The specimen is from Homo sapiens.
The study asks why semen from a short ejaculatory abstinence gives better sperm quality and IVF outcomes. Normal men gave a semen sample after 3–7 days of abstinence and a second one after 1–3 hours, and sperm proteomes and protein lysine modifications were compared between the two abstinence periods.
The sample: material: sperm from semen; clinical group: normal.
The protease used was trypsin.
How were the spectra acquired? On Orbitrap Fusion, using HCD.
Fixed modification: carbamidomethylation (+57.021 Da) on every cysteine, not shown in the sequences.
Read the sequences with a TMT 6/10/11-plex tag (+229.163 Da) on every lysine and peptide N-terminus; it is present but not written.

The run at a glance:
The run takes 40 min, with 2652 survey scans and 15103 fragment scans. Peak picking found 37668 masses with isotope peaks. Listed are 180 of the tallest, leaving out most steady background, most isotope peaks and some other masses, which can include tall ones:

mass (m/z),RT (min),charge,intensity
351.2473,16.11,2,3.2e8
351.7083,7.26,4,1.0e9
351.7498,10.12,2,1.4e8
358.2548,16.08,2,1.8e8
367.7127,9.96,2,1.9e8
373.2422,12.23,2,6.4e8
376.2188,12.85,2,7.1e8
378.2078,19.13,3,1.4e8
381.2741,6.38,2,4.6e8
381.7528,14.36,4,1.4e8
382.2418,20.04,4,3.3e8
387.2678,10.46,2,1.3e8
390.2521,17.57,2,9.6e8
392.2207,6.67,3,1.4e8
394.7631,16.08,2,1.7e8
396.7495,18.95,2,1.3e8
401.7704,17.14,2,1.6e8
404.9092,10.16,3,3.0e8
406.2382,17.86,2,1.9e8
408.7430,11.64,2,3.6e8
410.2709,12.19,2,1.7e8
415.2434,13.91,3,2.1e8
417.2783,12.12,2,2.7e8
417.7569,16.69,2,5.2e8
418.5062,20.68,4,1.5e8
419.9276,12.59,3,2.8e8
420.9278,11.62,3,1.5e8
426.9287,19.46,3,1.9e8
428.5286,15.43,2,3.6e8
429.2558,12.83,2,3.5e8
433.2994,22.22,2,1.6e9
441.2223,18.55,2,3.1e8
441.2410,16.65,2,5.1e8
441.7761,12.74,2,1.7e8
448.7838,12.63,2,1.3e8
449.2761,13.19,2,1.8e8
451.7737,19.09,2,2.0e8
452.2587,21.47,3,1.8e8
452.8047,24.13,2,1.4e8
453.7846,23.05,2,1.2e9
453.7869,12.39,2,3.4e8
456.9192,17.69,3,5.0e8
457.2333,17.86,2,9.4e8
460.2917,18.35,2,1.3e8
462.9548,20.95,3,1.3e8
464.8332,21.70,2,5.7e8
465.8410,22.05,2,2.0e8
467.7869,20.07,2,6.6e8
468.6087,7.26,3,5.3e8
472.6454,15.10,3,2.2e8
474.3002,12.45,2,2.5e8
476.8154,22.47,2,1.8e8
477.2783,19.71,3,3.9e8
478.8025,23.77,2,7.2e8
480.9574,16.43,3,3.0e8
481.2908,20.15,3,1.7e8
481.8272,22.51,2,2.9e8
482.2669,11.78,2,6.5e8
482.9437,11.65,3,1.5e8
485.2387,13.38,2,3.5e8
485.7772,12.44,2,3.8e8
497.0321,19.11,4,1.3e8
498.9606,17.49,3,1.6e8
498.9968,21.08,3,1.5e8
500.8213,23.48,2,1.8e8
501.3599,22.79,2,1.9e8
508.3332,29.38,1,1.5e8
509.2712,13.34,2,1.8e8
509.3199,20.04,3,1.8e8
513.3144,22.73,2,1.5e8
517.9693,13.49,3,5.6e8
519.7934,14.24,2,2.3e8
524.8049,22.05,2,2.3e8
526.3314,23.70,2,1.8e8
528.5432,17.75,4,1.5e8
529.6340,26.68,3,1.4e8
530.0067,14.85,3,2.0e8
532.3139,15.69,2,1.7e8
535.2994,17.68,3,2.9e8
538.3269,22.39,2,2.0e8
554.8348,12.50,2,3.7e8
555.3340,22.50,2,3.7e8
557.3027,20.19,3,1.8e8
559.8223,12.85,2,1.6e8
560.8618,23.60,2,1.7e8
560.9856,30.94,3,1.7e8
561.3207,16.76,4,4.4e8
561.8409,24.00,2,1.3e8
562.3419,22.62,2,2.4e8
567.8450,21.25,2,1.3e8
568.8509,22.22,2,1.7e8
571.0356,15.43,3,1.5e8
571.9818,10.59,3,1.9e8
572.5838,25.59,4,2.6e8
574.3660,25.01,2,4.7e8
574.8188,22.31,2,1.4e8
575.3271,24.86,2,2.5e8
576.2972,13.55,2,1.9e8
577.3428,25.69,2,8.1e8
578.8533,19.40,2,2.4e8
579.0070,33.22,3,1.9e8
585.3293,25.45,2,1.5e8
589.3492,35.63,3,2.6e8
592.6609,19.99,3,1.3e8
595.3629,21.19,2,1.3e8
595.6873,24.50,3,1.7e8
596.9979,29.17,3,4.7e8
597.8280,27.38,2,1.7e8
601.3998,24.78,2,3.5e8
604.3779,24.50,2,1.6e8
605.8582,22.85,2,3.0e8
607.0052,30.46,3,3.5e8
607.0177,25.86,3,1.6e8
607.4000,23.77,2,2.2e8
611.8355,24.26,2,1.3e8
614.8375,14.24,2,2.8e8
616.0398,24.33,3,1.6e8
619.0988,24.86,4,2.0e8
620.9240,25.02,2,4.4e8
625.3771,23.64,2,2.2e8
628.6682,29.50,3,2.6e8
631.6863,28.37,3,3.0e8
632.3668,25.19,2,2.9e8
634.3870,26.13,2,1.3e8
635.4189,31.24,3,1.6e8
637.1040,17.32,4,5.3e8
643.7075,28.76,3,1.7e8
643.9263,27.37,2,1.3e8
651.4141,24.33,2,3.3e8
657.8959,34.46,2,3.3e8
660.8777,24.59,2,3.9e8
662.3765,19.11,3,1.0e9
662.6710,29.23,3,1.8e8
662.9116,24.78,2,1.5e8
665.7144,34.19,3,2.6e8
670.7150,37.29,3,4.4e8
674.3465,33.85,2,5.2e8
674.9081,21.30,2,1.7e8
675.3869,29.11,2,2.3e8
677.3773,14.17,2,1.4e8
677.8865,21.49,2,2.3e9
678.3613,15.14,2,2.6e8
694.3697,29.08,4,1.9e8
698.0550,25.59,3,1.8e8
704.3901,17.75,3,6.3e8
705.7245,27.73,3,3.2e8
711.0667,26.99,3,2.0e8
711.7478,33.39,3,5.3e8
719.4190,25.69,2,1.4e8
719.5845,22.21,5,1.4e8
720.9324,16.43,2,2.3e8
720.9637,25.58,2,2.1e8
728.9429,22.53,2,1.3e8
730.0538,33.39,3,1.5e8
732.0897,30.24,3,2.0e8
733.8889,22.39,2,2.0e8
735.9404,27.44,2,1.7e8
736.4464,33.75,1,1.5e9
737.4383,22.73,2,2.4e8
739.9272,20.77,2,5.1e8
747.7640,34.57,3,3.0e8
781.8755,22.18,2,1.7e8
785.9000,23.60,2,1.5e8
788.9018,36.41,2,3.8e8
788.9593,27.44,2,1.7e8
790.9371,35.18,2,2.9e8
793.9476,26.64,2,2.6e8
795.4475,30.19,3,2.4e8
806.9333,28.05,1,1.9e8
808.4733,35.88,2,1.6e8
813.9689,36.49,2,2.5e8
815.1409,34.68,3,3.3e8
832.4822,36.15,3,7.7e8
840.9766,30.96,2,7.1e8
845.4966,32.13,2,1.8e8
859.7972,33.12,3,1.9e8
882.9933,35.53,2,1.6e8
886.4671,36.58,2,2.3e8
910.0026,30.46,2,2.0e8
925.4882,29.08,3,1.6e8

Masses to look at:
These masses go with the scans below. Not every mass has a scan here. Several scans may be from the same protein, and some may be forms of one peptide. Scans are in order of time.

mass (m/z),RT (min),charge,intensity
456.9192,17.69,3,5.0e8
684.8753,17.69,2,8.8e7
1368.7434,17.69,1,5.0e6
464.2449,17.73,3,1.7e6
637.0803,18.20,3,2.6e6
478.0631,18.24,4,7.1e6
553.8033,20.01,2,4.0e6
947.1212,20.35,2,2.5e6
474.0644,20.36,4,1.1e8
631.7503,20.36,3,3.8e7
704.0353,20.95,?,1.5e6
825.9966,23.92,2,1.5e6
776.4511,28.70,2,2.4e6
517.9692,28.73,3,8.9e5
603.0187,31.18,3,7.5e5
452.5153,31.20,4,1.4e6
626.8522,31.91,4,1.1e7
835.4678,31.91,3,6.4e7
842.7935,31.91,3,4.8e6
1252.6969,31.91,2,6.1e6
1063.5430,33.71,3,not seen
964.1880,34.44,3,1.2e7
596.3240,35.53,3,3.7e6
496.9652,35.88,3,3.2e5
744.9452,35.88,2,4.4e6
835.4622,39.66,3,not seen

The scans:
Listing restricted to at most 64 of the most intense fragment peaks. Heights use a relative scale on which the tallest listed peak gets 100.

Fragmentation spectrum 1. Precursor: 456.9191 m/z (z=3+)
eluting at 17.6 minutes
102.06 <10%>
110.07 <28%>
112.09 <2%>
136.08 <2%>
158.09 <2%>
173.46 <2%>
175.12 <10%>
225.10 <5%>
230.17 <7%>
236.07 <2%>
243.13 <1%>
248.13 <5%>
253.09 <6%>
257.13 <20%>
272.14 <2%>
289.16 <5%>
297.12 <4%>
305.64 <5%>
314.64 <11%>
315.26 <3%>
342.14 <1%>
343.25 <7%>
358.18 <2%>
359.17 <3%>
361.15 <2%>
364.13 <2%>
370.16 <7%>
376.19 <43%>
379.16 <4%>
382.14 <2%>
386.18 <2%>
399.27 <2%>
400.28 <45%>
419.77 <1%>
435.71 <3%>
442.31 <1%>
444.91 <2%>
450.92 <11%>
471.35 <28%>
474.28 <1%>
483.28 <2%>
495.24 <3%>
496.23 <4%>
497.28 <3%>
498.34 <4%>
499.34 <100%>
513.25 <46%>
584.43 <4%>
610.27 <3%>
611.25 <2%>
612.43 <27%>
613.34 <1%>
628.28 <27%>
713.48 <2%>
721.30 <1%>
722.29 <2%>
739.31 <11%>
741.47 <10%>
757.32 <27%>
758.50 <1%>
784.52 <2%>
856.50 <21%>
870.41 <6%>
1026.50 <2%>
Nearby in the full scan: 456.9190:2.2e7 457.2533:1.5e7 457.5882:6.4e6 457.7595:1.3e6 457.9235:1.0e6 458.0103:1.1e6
Fragment annotation:
y1 175.12
y2 289.16
y3 376.19
y4 513.25
y4^2 257.13
y5 628.28
y5^2 314.64
y6 757.32
y6^2 379.16
y7 870.41
y7^2 435.71
y9 1026.50
b1 343.25
b2 400.28
b3 499.34
b4 612.43
b5 741.47
b6 856.50
b7^2 497.28
y1-17 158.09
y2-17 272.14
y3-18 358.18
y3-17 359.17
y4-18 495.24
y4-17 496.23
y4-18^2 248.13
y5-18 610.27
y5-17 611.25
y5-18^2 305.64
y6-18 739.31
y6-18^2 370.16
a1 315.26
a3 471.35
a4 584.43
a5 713.48
p-18^3 450.92
int HS 225.10
int IE 243.13
int DH 253.09
int EDH-18 364.13
int EDH 382.14
immonium E 102.06
immonium H 110.07
immonium R-17 112.09
tag ion 230.17
First choice: LGVIEDHSNR (confidence 0.99)

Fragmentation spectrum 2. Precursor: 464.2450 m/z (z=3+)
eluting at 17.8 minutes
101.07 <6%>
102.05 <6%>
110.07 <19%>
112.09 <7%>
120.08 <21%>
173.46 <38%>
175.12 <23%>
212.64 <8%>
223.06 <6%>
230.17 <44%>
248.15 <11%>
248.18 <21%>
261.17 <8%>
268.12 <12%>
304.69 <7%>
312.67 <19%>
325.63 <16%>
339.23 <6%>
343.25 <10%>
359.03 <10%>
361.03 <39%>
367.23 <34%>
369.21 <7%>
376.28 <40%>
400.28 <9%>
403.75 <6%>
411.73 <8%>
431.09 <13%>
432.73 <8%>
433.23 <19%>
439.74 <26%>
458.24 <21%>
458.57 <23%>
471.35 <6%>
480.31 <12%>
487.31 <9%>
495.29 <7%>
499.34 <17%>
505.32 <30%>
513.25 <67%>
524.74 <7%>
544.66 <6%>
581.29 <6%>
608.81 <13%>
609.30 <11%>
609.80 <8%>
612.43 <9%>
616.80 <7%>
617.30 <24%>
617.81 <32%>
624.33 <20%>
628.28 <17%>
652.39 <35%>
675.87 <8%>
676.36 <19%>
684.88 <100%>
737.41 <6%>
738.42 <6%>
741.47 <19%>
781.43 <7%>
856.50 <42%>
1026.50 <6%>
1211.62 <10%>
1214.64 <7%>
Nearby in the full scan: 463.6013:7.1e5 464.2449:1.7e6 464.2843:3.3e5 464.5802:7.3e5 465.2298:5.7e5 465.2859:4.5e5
Against scan 1, the neutral mass is about 21.98 Da heavier. The peaks in common include scan 1's b1, b2, b3, b4, b5, y1 and y4. Moved by the same mass, divided by the ion's charge: that scan's y5^2 to 325.63.
Fragment annotation:
y1 175.12
y4 513.25
y5^2 325.63
y9^2 524.74
b1 343.25
b2 400.28
b3 499.34
b4 612.43
b5 741.47
b9^2 608.81
a3 471.35
p-18^3 458.24
p-17^3 458.57
immonium E 102.05
immonium H 110.07
immonium R-17 112.09
tag ion 230.17
First choice: LGVIEDHSNR, carrying a sodium ion in place of a proton (+21.982 Da) at an undetermined site (confidence 0.90)

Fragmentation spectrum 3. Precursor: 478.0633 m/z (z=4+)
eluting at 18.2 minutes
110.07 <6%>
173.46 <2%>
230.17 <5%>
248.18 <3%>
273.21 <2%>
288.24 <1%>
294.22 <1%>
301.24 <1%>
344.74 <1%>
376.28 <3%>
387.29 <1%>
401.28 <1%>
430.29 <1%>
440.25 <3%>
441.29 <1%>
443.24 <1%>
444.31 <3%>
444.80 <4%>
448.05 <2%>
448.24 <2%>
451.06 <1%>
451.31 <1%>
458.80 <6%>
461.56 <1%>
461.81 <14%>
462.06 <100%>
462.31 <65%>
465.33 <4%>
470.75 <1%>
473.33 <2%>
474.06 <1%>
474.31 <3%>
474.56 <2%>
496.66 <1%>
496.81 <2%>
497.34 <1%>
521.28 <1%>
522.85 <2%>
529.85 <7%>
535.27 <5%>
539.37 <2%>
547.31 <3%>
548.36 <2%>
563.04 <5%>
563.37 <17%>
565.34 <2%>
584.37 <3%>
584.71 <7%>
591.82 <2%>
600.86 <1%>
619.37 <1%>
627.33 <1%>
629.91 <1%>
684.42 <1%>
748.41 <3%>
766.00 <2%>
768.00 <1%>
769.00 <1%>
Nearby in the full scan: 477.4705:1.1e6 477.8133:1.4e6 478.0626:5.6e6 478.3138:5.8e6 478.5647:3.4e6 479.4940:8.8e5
Fragment annotation:
y1 376.28
y4^2 497.34
b1^2 294.22
b2^2 344.74
b3^2 401.28
b4^2 458.80
y4-64^2 465.33
p-64^4 462.06
tag ion 230.17
p-64^4+i 462.31
First choice: KTLDM[Oxidation]IKK (confidence 0.90)

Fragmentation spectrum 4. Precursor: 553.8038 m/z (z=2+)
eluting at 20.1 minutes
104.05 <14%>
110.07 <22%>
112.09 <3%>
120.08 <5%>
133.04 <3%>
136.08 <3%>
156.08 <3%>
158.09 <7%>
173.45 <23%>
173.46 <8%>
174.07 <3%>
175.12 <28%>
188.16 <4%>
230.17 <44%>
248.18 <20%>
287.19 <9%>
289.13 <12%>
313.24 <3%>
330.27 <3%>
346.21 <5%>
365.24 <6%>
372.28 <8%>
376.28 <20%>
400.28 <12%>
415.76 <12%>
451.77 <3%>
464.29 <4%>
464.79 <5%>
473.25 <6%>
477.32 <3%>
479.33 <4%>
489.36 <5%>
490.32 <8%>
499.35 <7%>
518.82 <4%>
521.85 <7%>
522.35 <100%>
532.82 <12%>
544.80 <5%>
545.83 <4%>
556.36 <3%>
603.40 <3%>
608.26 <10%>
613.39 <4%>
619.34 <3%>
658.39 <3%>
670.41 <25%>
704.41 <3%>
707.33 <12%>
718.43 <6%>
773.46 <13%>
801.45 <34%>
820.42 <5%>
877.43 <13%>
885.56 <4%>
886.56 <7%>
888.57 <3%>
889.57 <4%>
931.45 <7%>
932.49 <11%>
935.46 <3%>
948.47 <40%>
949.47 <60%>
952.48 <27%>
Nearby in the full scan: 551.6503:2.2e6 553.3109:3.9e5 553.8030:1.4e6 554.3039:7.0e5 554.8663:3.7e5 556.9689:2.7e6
Fragment annotation:
y1 175.12
y6 608.26
y7 707.33
y8 820.42
b1 287.19
b2 400.28
b3 499.35
b4 556.36
b5 613.39
b6 670.41
b7 801.45
b8 932.49
y1-17 158.09
y2-17 289.13
a2 372.28
a7 773.46
p-18^2 544.80
immonium M 104.05
immonium R-17 112.09
tag ion 230.17
First choice: GIVGGGMMR (confidence 0.99)

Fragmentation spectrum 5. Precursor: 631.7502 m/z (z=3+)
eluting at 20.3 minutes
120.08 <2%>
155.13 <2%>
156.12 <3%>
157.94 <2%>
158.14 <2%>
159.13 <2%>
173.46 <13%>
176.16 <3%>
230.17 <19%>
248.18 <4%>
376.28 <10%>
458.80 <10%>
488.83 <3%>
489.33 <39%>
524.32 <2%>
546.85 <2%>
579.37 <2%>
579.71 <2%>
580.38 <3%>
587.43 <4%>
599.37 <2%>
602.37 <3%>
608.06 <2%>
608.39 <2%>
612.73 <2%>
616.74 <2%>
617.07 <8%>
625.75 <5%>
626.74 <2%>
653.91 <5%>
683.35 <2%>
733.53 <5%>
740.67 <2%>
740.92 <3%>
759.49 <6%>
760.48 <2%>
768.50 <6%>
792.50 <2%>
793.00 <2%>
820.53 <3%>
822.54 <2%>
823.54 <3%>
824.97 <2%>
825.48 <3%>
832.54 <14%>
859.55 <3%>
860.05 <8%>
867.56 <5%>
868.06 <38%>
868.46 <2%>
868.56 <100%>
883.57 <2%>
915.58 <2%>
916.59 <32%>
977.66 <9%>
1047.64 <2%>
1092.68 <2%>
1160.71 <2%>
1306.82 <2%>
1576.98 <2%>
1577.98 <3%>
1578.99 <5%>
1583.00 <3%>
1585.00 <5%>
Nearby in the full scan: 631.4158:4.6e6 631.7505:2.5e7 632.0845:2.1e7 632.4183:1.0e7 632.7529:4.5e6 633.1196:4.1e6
Relative to scan 3, this peptide measures about 16.00 Da lighter. The peaks in common include scan 3's b4^2 and y1. Moved by the same mass, divided by the ion's charge: that scan's y4^2 to 489.33.
Fragment annotation:
y1 376.28
y2 733.53
y4 977.66
y4^2 489.33
y5 1092.68
y5^2 546.85
y7 1306.82
y7^2 653.91
b1 587.43
b4 916.59
b4^2 458.80
b5 1047.64
b5^2 524.32
b6 1160.71
b7^2 759.49
p-18^3 625.75
tag ion 230.17
First choice: KTLDMIKK (confidence 0.99)

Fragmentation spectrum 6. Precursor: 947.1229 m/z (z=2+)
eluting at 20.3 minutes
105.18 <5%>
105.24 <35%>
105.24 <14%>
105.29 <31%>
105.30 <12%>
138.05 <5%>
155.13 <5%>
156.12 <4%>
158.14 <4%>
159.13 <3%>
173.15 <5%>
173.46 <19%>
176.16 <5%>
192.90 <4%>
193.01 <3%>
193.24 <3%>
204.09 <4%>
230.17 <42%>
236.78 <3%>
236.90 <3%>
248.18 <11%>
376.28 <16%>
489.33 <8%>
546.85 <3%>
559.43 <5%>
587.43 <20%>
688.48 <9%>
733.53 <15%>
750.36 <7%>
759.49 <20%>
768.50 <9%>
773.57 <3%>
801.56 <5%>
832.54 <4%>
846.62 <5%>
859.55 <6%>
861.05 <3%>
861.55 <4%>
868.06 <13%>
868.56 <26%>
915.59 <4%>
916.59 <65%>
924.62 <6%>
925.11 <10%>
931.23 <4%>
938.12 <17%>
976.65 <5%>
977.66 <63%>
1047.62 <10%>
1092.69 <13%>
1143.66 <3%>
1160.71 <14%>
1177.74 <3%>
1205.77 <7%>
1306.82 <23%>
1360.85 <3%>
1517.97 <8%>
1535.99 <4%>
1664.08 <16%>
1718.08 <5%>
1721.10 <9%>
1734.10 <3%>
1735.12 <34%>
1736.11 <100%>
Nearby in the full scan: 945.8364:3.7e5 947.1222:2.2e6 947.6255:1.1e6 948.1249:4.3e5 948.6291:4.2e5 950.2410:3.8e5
The same neutral mass as scan 5, in a different charge state and at about the same time. Recurring here: scan 5's b7^2, y1, y2, y4, y4^2, y5, y5^2 and y7.
Fragment annotation:
y1 376.28
y2 733.53
y3 846.62
y4 977.66
y4^2 489.33
y5 1092.69
y5^2 546.85
y6 1205.77
y7 1306.82
b1 587.43
b2 688.48
b3 801.56
b4 916.59
b5 1047.62
b6 1160.71
b7 1517.97
b7^2 759.49
a1 559.43
a3 773.57
p-18^2 938.12
tag ion 230.17
First choice: KTLDMIKK (confidence 0.99)

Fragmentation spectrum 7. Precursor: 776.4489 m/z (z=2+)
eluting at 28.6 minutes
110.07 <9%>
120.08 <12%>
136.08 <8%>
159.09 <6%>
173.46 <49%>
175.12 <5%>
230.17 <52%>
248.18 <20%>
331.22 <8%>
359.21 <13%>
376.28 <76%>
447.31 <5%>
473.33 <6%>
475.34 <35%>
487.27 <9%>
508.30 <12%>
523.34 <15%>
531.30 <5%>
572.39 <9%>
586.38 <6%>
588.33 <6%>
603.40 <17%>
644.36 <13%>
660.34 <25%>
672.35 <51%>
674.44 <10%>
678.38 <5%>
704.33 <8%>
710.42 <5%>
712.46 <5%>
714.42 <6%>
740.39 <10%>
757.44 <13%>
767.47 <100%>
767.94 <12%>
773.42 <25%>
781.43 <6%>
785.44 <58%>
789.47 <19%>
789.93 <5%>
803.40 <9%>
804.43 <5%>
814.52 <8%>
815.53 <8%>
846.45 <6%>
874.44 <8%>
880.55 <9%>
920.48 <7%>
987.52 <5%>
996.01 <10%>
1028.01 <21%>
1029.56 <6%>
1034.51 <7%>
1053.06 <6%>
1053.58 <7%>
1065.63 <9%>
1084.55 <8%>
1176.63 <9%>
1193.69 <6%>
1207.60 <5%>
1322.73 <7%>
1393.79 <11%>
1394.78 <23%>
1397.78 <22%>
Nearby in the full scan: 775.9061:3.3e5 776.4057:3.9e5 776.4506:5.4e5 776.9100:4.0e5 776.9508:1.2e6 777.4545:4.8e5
Fragment annotation:
y1 376.28
y2 523.34
y4 767.47
y5 880.55
y7 1065.63
y8 1193.69
b1 359.21
b2 487.27
b4 672.35
b5 785.44
b7 1029.56
b8 1176.63
a1 331.22
a4 644.36
a5 757.44
p-17^2 767.94
immonium F 120.08
tag ion 230.17
First choice: EQGQIPFFK (confidence 0.99)

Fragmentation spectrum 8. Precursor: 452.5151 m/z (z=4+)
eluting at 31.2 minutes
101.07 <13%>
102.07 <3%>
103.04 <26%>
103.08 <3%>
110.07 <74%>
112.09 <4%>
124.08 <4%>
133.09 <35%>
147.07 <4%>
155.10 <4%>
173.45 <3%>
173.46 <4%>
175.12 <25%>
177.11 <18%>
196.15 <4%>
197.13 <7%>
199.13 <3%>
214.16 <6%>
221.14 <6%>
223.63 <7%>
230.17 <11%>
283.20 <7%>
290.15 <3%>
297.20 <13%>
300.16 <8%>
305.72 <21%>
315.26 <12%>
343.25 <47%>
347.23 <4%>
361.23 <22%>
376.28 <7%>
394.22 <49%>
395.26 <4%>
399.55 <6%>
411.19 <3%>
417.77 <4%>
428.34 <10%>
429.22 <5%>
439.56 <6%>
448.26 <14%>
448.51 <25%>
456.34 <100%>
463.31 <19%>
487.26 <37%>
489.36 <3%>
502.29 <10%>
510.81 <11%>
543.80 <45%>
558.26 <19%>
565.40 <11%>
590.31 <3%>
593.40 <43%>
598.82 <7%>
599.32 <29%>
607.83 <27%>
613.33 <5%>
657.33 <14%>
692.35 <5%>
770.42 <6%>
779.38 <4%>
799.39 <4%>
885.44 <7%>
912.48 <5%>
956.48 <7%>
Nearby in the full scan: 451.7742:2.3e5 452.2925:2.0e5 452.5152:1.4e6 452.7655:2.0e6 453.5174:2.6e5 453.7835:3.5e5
Fragment annotation:
y1 175.12
y2 290.15
y3^2 223.63
y6^2 394.22
y8^2 487.26
y9^2 543.80
y10^2 607.83
b1 343.25
b2 456.34
b3 593.40
b3^2 297.20
b4^2 361.23
b5^2 417.77
b7^2 510.81
y3-17 429.22
y4-17 558.26
y5-17 657.33
y6-17 770.42
y7-17 885.44
y8-17 956.48
y10-18^2 598.82
y10-17^2 599.32
b7-17^2 502.29
a1 315.26
a2 428.34
a3 565.40
p-17^4 448.26
int LAD 300.16
immonium Q 101.07
immonium H 110.07
immonium R-17 112.09
tag ion 230.17
p-17^4+i 448.51
First choice: LLHQLADLVERDR (confidence 0.99)

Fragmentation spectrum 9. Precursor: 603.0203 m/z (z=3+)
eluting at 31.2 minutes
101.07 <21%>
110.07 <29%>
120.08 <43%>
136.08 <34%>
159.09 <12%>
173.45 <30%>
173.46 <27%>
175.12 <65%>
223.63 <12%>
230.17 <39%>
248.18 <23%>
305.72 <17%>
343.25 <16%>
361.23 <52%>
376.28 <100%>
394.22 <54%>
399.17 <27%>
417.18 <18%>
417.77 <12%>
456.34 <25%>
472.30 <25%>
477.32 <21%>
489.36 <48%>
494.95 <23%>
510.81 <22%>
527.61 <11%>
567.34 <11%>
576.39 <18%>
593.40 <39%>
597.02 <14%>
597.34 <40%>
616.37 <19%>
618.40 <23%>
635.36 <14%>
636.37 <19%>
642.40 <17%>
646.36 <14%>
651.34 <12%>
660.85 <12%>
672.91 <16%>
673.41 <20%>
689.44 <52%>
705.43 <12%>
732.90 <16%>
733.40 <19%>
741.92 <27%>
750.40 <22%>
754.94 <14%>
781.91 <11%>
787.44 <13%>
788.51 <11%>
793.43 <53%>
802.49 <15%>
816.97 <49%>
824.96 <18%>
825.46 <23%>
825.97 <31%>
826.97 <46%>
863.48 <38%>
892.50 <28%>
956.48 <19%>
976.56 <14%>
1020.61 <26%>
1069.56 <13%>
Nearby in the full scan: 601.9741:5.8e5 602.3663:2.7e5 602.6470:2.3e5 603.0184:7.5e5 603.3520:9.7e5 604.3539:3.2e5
Same neutral mass as scan 8, in a different charge state and at about the same time. The peaks in common include scan 8's b2, b3, b4^2, b5^2, b7^2, y1, y3^2 and y6^2.
Fragment annotation:
y1 175.12
y3^2 223.63
y6 787.44
y6^2 394.22
y12^2 732.90
b1 343.25
b2 456.34
b3 593.40
b4^2 361.23
b5^2 417.77
b7 1020.61
b7^2 510.81
b12^2 816.97
y8-17 956.48
y9-17 1069.56
p-18^3 597.02
p-17^3 597.34
immonium Q 101.07
immonium H 110.07
tag ion 230.17
y12^2+i 733.40
First choice: LLHQLADLVERDR (confidence 0.99)

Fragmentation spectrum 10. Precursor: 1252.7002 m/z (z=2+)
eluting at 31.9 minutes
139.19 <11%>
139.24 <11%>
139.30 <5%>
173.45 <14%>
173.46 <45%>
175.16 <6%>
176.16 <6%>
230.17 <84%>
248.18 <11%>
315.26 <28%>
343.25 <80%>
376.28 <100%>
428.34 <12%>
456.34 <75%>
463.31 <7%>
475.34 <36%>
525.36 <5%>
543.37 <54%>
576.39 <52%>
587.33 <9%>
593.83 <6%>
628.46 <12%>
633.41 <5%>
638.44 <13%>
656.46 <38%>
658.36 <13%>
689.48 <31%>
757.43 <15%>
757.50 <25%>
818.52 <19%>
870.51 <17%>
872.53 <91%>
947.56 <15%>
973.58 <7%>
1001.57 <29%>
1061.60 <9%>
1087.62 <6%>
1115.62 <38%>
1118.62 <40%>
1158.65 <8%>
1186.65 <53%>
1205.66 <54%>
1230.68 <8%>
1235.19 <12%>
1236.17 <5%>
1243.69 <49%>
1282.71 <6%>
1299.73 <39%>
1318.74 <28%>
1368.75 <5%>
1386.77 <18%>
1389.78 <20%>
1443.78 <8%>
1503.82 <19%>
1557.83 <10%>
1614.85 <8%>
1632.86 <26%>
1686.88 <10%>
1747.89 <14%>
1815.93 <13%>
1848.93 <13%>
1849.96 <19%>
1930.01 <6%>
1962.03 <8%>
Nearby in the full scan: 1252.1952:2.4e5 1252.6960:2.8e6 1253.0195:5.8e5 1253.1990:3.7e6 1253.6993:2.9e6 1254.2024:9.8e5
Fragment annotation:
y1 376.28
y2 475.34
y3 576.39
y4 689.48
y5 818.52
y6 947.56
y7 1061.60
y8 1118.62
y9 1205.66
y10 1318.74
y11 1389.78
y12 1503.82
y13 1632.86
y14 1747.89
y15 1848.93
y16 1962.03
b1 343.25
b2 456.34
b3 543.37
b4 656.46
b5 757.50
b6 872.53
b7 1001.57
b8 1115.62
b9 1186.65
b10 1299.73
b11 1386.77
b12 1443.78
b13 1557.83
b14 1686.88
b15 1815.93
y13-18 1614.85
b3-18 525.36
b4-18 638.44
b10-17 1282.71
b11-18 1368.75
a1 315.26
a2 428.34
a4 628.46
a7 973.58
a8 1087.62
a9 1158.65
p-18^2 1243.69
tag ion 230.17
First choice: LISLTDENALSGNEELTVK (confidence 0.99)

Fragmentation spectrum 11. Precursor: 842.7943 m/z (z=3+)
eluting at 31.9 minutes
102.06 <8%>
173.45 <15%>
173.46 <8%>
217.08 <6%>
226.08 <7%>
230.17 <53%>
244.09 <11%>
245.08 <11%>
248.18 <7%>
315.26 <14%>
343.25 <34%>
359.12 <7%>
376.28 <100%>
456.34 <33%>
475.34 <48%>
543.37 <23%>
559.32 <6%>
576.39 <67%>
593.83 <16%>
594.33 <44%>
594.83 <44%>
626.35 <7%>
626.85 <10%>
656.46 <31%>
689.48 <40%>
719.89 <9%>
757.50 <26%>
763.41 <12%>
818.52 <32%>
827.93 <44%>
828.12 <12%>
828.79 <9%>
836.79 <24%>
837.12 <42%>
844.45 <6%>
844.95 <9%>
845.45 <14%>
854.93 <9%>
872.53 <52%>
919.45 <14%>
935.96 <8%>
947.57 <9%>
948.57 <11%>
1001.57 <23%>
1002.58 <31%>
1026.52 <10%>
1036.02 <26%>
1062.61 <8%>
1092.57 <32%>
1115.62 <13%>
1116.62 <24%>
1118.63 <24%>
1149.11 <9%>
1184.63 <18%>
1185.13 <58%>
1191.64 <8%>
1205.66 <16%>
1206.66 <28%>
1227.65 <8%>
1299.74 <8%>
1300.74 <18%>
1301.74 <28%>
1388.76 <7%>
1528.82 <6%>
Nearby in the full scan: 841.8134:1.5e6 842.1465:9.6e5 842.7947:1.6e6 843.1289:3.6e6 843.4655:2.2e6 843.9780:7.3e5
Fragment annotation: no ion series assigned
First choice: none found

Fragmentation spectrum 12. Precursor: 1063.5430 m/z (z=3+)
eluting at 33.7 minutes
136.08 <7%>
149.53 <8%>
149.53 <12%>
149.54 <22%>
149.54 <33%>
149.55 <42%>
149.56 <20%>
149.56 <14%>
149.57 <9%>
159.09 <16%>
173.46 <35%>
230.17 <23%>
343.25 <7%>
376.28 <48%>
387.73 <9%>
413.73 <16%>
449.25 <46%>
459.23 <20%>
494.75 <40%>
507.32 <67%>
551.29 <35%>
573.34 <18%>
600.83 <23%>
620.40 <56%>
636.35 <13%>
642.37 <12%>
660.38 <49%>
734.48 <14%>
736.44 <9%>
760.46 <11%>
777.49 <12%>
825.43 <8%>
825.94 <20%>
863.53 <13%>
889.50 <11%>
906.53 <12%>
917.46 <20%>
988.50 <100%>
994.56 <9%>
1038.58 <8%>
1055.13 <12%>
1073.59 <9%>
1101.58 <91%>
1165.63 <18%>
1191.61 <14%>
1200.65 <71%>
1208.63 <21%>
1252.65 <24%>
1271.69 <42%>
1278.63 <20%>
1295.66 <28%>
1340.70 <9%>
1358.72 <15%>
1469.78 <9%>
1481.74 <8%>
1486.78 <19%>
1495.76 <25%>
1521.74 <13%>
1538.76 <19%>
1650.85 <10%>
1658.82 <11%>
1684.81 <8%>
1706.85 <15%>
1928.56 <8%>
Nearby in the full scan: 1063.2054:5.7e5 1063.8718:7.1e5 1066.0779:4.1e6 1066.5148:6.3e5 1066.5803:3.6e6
Fragment annotation:
y1 376.28
y2 507.32
y3 620.40
y8 1208.63
y9 1295.66
y10 1481.74
y11 1538.76
b1 343.25
b3 573.34
b4 660.38
b6 917.46
b7 988.50
b8 1101.58
b9 1200.65
b10 1271.69
b11 1358.72
b12 1486.78
y8-17 1191.61
y9-17 1278.63
y11-17 1521.74
y12-17 1684.81
b4-18 642.37
b11-18 1340.70
a8 1073.59
immonium Y 136.08
immonium W 159.09
tag ion 230.17
First choice: LTESPCALVASQYGWSGN[Deamidated]MERIMK selected as M+1 (confidence 0.90)

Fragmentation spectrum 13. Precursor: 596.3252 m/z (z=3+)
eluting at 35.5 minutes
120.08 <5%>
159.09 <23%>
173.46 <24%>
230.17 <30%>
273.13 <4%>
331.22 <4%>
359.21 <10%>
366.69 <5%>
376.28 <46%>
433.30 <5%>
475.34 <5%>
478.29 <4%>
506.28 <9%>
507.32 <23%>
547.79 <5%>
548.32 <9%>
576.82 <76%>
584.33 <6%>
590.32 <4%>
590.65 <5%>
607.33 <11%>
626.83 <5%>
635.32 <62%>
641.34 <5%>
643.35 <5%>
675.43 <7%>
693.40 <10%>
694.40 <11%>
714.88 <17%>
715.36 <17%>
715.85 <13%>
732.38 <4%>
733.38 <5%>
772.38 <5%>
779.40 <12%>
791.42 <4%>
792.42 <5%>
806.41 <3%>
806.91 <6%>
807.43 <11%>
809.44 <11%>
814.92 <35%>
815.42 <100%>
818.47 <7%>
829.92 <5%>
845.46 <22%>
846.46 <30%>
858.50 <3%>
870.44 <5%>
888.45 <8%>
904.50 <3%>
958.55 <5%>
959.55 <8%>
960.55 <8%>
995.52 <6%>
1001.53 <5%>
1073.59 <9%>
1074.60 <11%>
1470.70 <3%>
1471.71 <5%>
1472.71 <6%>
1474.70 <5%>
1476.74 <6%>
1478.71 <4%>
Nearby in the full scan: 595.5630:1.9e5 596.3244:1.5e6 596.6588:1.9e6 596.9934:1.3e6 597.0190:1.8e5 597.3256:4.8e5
Fragment annotation: no ion series assigned
First choice: unassigned

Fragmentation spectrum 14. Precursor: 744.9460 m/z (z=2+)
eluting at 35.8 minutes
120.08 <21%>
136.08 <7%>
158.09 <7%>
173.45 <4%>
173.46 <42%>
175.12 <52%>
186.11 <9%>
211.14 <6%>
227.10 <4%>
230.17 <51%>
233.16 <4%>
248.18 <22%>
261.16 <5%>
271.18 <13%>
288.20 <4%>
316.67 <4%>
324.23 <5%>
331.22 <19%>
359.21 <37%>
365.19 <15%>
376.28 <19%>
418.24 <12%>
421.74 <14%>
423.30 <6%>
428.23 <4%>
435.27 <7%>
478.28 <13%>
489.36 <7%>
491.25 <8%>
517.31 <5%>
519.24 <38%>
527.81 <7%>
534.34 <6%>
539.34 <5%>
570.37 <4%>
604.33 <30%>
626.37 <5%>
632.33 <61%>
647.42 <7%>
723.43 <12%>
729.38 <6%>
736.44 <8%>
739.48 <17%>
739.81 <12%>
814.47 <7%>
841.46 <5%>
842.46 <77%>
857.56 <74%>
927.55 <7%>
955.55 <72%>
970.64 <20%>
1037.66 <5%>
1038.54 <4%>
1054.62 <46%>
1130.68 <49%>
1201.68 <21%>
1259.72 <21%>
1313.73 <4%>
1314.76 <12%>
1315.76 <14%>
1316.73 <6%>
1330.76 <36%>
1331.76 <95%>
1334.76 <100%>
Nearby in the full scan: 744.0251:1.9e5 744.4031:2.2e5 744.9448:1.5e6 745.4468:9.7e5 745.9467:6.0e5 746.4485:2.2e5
Fragment annotation:
y1 175.12
y2 288.20
y3 435.27
y4 534.34
y5 647.42
y7 857.56
y8 970.64
y9 1130.68
b1 359.21
b2 519.24
b3 632.33
b4 729.38
b5 842.46
b6 955.55
b7 1054.62
b8 1201.68
y1-17 158.09
y2-17 271.18
y3-17 418.24
y4-17 517.31
a1 331.22
a2 491.25
a3 604.33
a5 814.47
a6 927.55
int LP 211.14
int FL-28 233.16
int FL 261.16
int LPL 324.23
int PLIV 423.30
int PLIVF 570.37
immonium F 120.08
tag ion 230.17
First choice: ECLPLIVFLR (confidence 0.99)

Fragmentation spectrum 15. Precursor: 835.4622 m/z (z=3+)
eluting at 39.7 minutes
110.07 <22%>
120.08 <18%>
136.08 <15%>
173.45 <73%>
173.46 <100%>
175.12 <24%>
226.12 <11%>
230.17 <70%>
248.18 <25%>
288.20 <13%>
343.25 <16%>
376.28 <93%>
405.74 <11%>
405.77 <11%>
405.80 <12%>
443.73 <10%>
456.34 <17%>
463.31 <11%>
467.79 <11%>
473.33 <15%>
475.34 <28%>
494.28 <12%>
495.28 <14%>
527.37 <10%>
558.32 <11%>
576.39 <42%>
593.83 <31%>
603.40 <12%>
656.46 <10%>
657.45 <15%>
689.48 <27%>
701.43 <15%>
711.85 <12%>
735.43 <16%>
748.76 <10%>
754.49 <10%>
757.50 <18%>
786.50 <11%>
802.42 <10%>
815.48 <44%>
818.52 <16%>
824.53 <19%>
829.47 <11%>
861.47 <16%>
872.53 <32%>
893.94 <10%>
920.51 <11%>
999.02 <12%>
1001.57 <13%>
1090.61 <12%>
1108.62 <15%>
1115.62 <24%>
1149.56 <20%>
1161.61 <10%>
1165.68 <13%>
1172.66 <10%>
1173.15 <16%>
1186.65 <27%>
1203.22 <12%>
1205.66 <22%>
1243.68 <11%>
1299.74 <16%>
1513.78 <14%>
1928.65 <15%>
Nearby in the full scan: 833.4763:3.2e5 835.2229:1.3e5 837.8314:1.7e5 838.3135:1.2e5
The same neutral mass as scan 10, in a different charge state, but 8 min later. Recurring here: scan 10's b9, b10, y1, y2, y3, y4, y5 and y9.
Fragment annotation:
y1 376.28
y2 475.34
y3 576.39
y4 689.48
y5 818.52
y9 1205.66
b1 343.25
b2 456.34
b4 656.46
b5 757.50
b6 872.53
b7 1001.57
b8 1115.62
b9 1186.65
b10 1299.74
p-18^3 829.47
tag ion 230.17
First choice: LISLTDENALSGNEELTVK (confidence 0.90)

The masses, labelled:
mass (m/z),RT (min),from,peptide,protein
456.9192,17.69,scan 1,LGVIEDHSNR,HSP90B1 (or a close relative)
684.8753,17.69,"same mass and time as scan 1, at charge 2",LGVIEDHSNR,HSP90B1 (or a close relative)
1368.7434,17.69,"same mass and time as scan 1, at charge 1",LGVIEDHSNR,HSP90B1 (or a close relative)
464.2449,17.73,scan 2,"LGVIEDHSNR, carrying a sodium ion in place of a proton (+21.982 Da) at an undetermined site",HSP90B1 (or a close relative)
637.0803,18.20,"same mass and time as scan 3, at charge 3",KTLDM[Oxidation]IKK,HSP90B1 (or a close relative)
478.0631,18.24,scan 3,KTLDM[Oxidation]IKK,HSP90B1 (or a close relative)
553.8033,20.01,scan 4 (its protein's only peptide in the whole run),GIVGGGMMR,G3BP2 (rests on one peptide)
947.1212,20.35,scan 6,KTLDMIKK,HSP90B1 (or a close relative)
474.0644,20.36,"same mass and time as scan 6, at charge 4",KTLDMIKK,HSP90B1 (or a close relative)
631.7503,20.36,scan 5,KTLDMIKK,HSP90B1 (or a close relative)
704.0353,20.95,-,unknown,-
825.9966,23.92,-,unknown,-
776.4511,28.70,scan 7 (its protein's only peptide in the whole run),EQGQIPFFK,ANKMY1 (rests on one peptide)
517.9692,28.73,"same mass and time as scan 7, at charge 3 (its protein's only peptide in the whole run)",EQGQIPFFK,ANKMY1 (rests on one peptide)
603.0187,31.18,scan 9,LLHQLADLVERDR,ALDH1A3
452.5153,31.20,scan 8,LLHQLADLVERDR,ALDH1A3
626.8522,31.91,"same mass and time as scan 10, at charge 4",LISLTDENALSGNEELTVK,HSP90B1
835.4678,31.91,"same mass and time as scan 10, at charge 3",LISLTDENALSGNEELTVK,HSP90B1
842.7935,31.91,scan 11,unknown,-
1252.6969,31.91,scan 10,LISLTDENALSGNEELTVK,HSP90B1
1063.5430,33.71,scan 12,LTESPCALVASQYGWSGN[Deamidated]MERIMK selected as M+1,HSP90B1
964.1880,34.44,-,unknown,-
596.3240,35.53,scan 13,unknown,-
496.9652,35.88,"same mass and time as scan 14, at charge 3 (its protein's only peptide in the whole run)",ECLPLIVFLR,RPS4Y1 (or a close relative) (rests on one peptide)
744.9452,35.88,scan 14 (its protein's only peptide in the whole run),ECLPLIVFLR,RPS4Y1 (or a close relative) (rests on one peptide)
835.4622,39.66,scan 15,LISLTDENALSGNEELTVK,HSP90B1

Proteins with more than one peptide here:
- Scans 1, 2, 3, 5, 6, 10, 12 and 15: 4 peptides of Endoplasmin (HSP90B1, P14625). These scans cover residues 117-135, 467-474, 494-503 and 640-663 of its 803 residues. 2 of the peptides could also come from a close relative.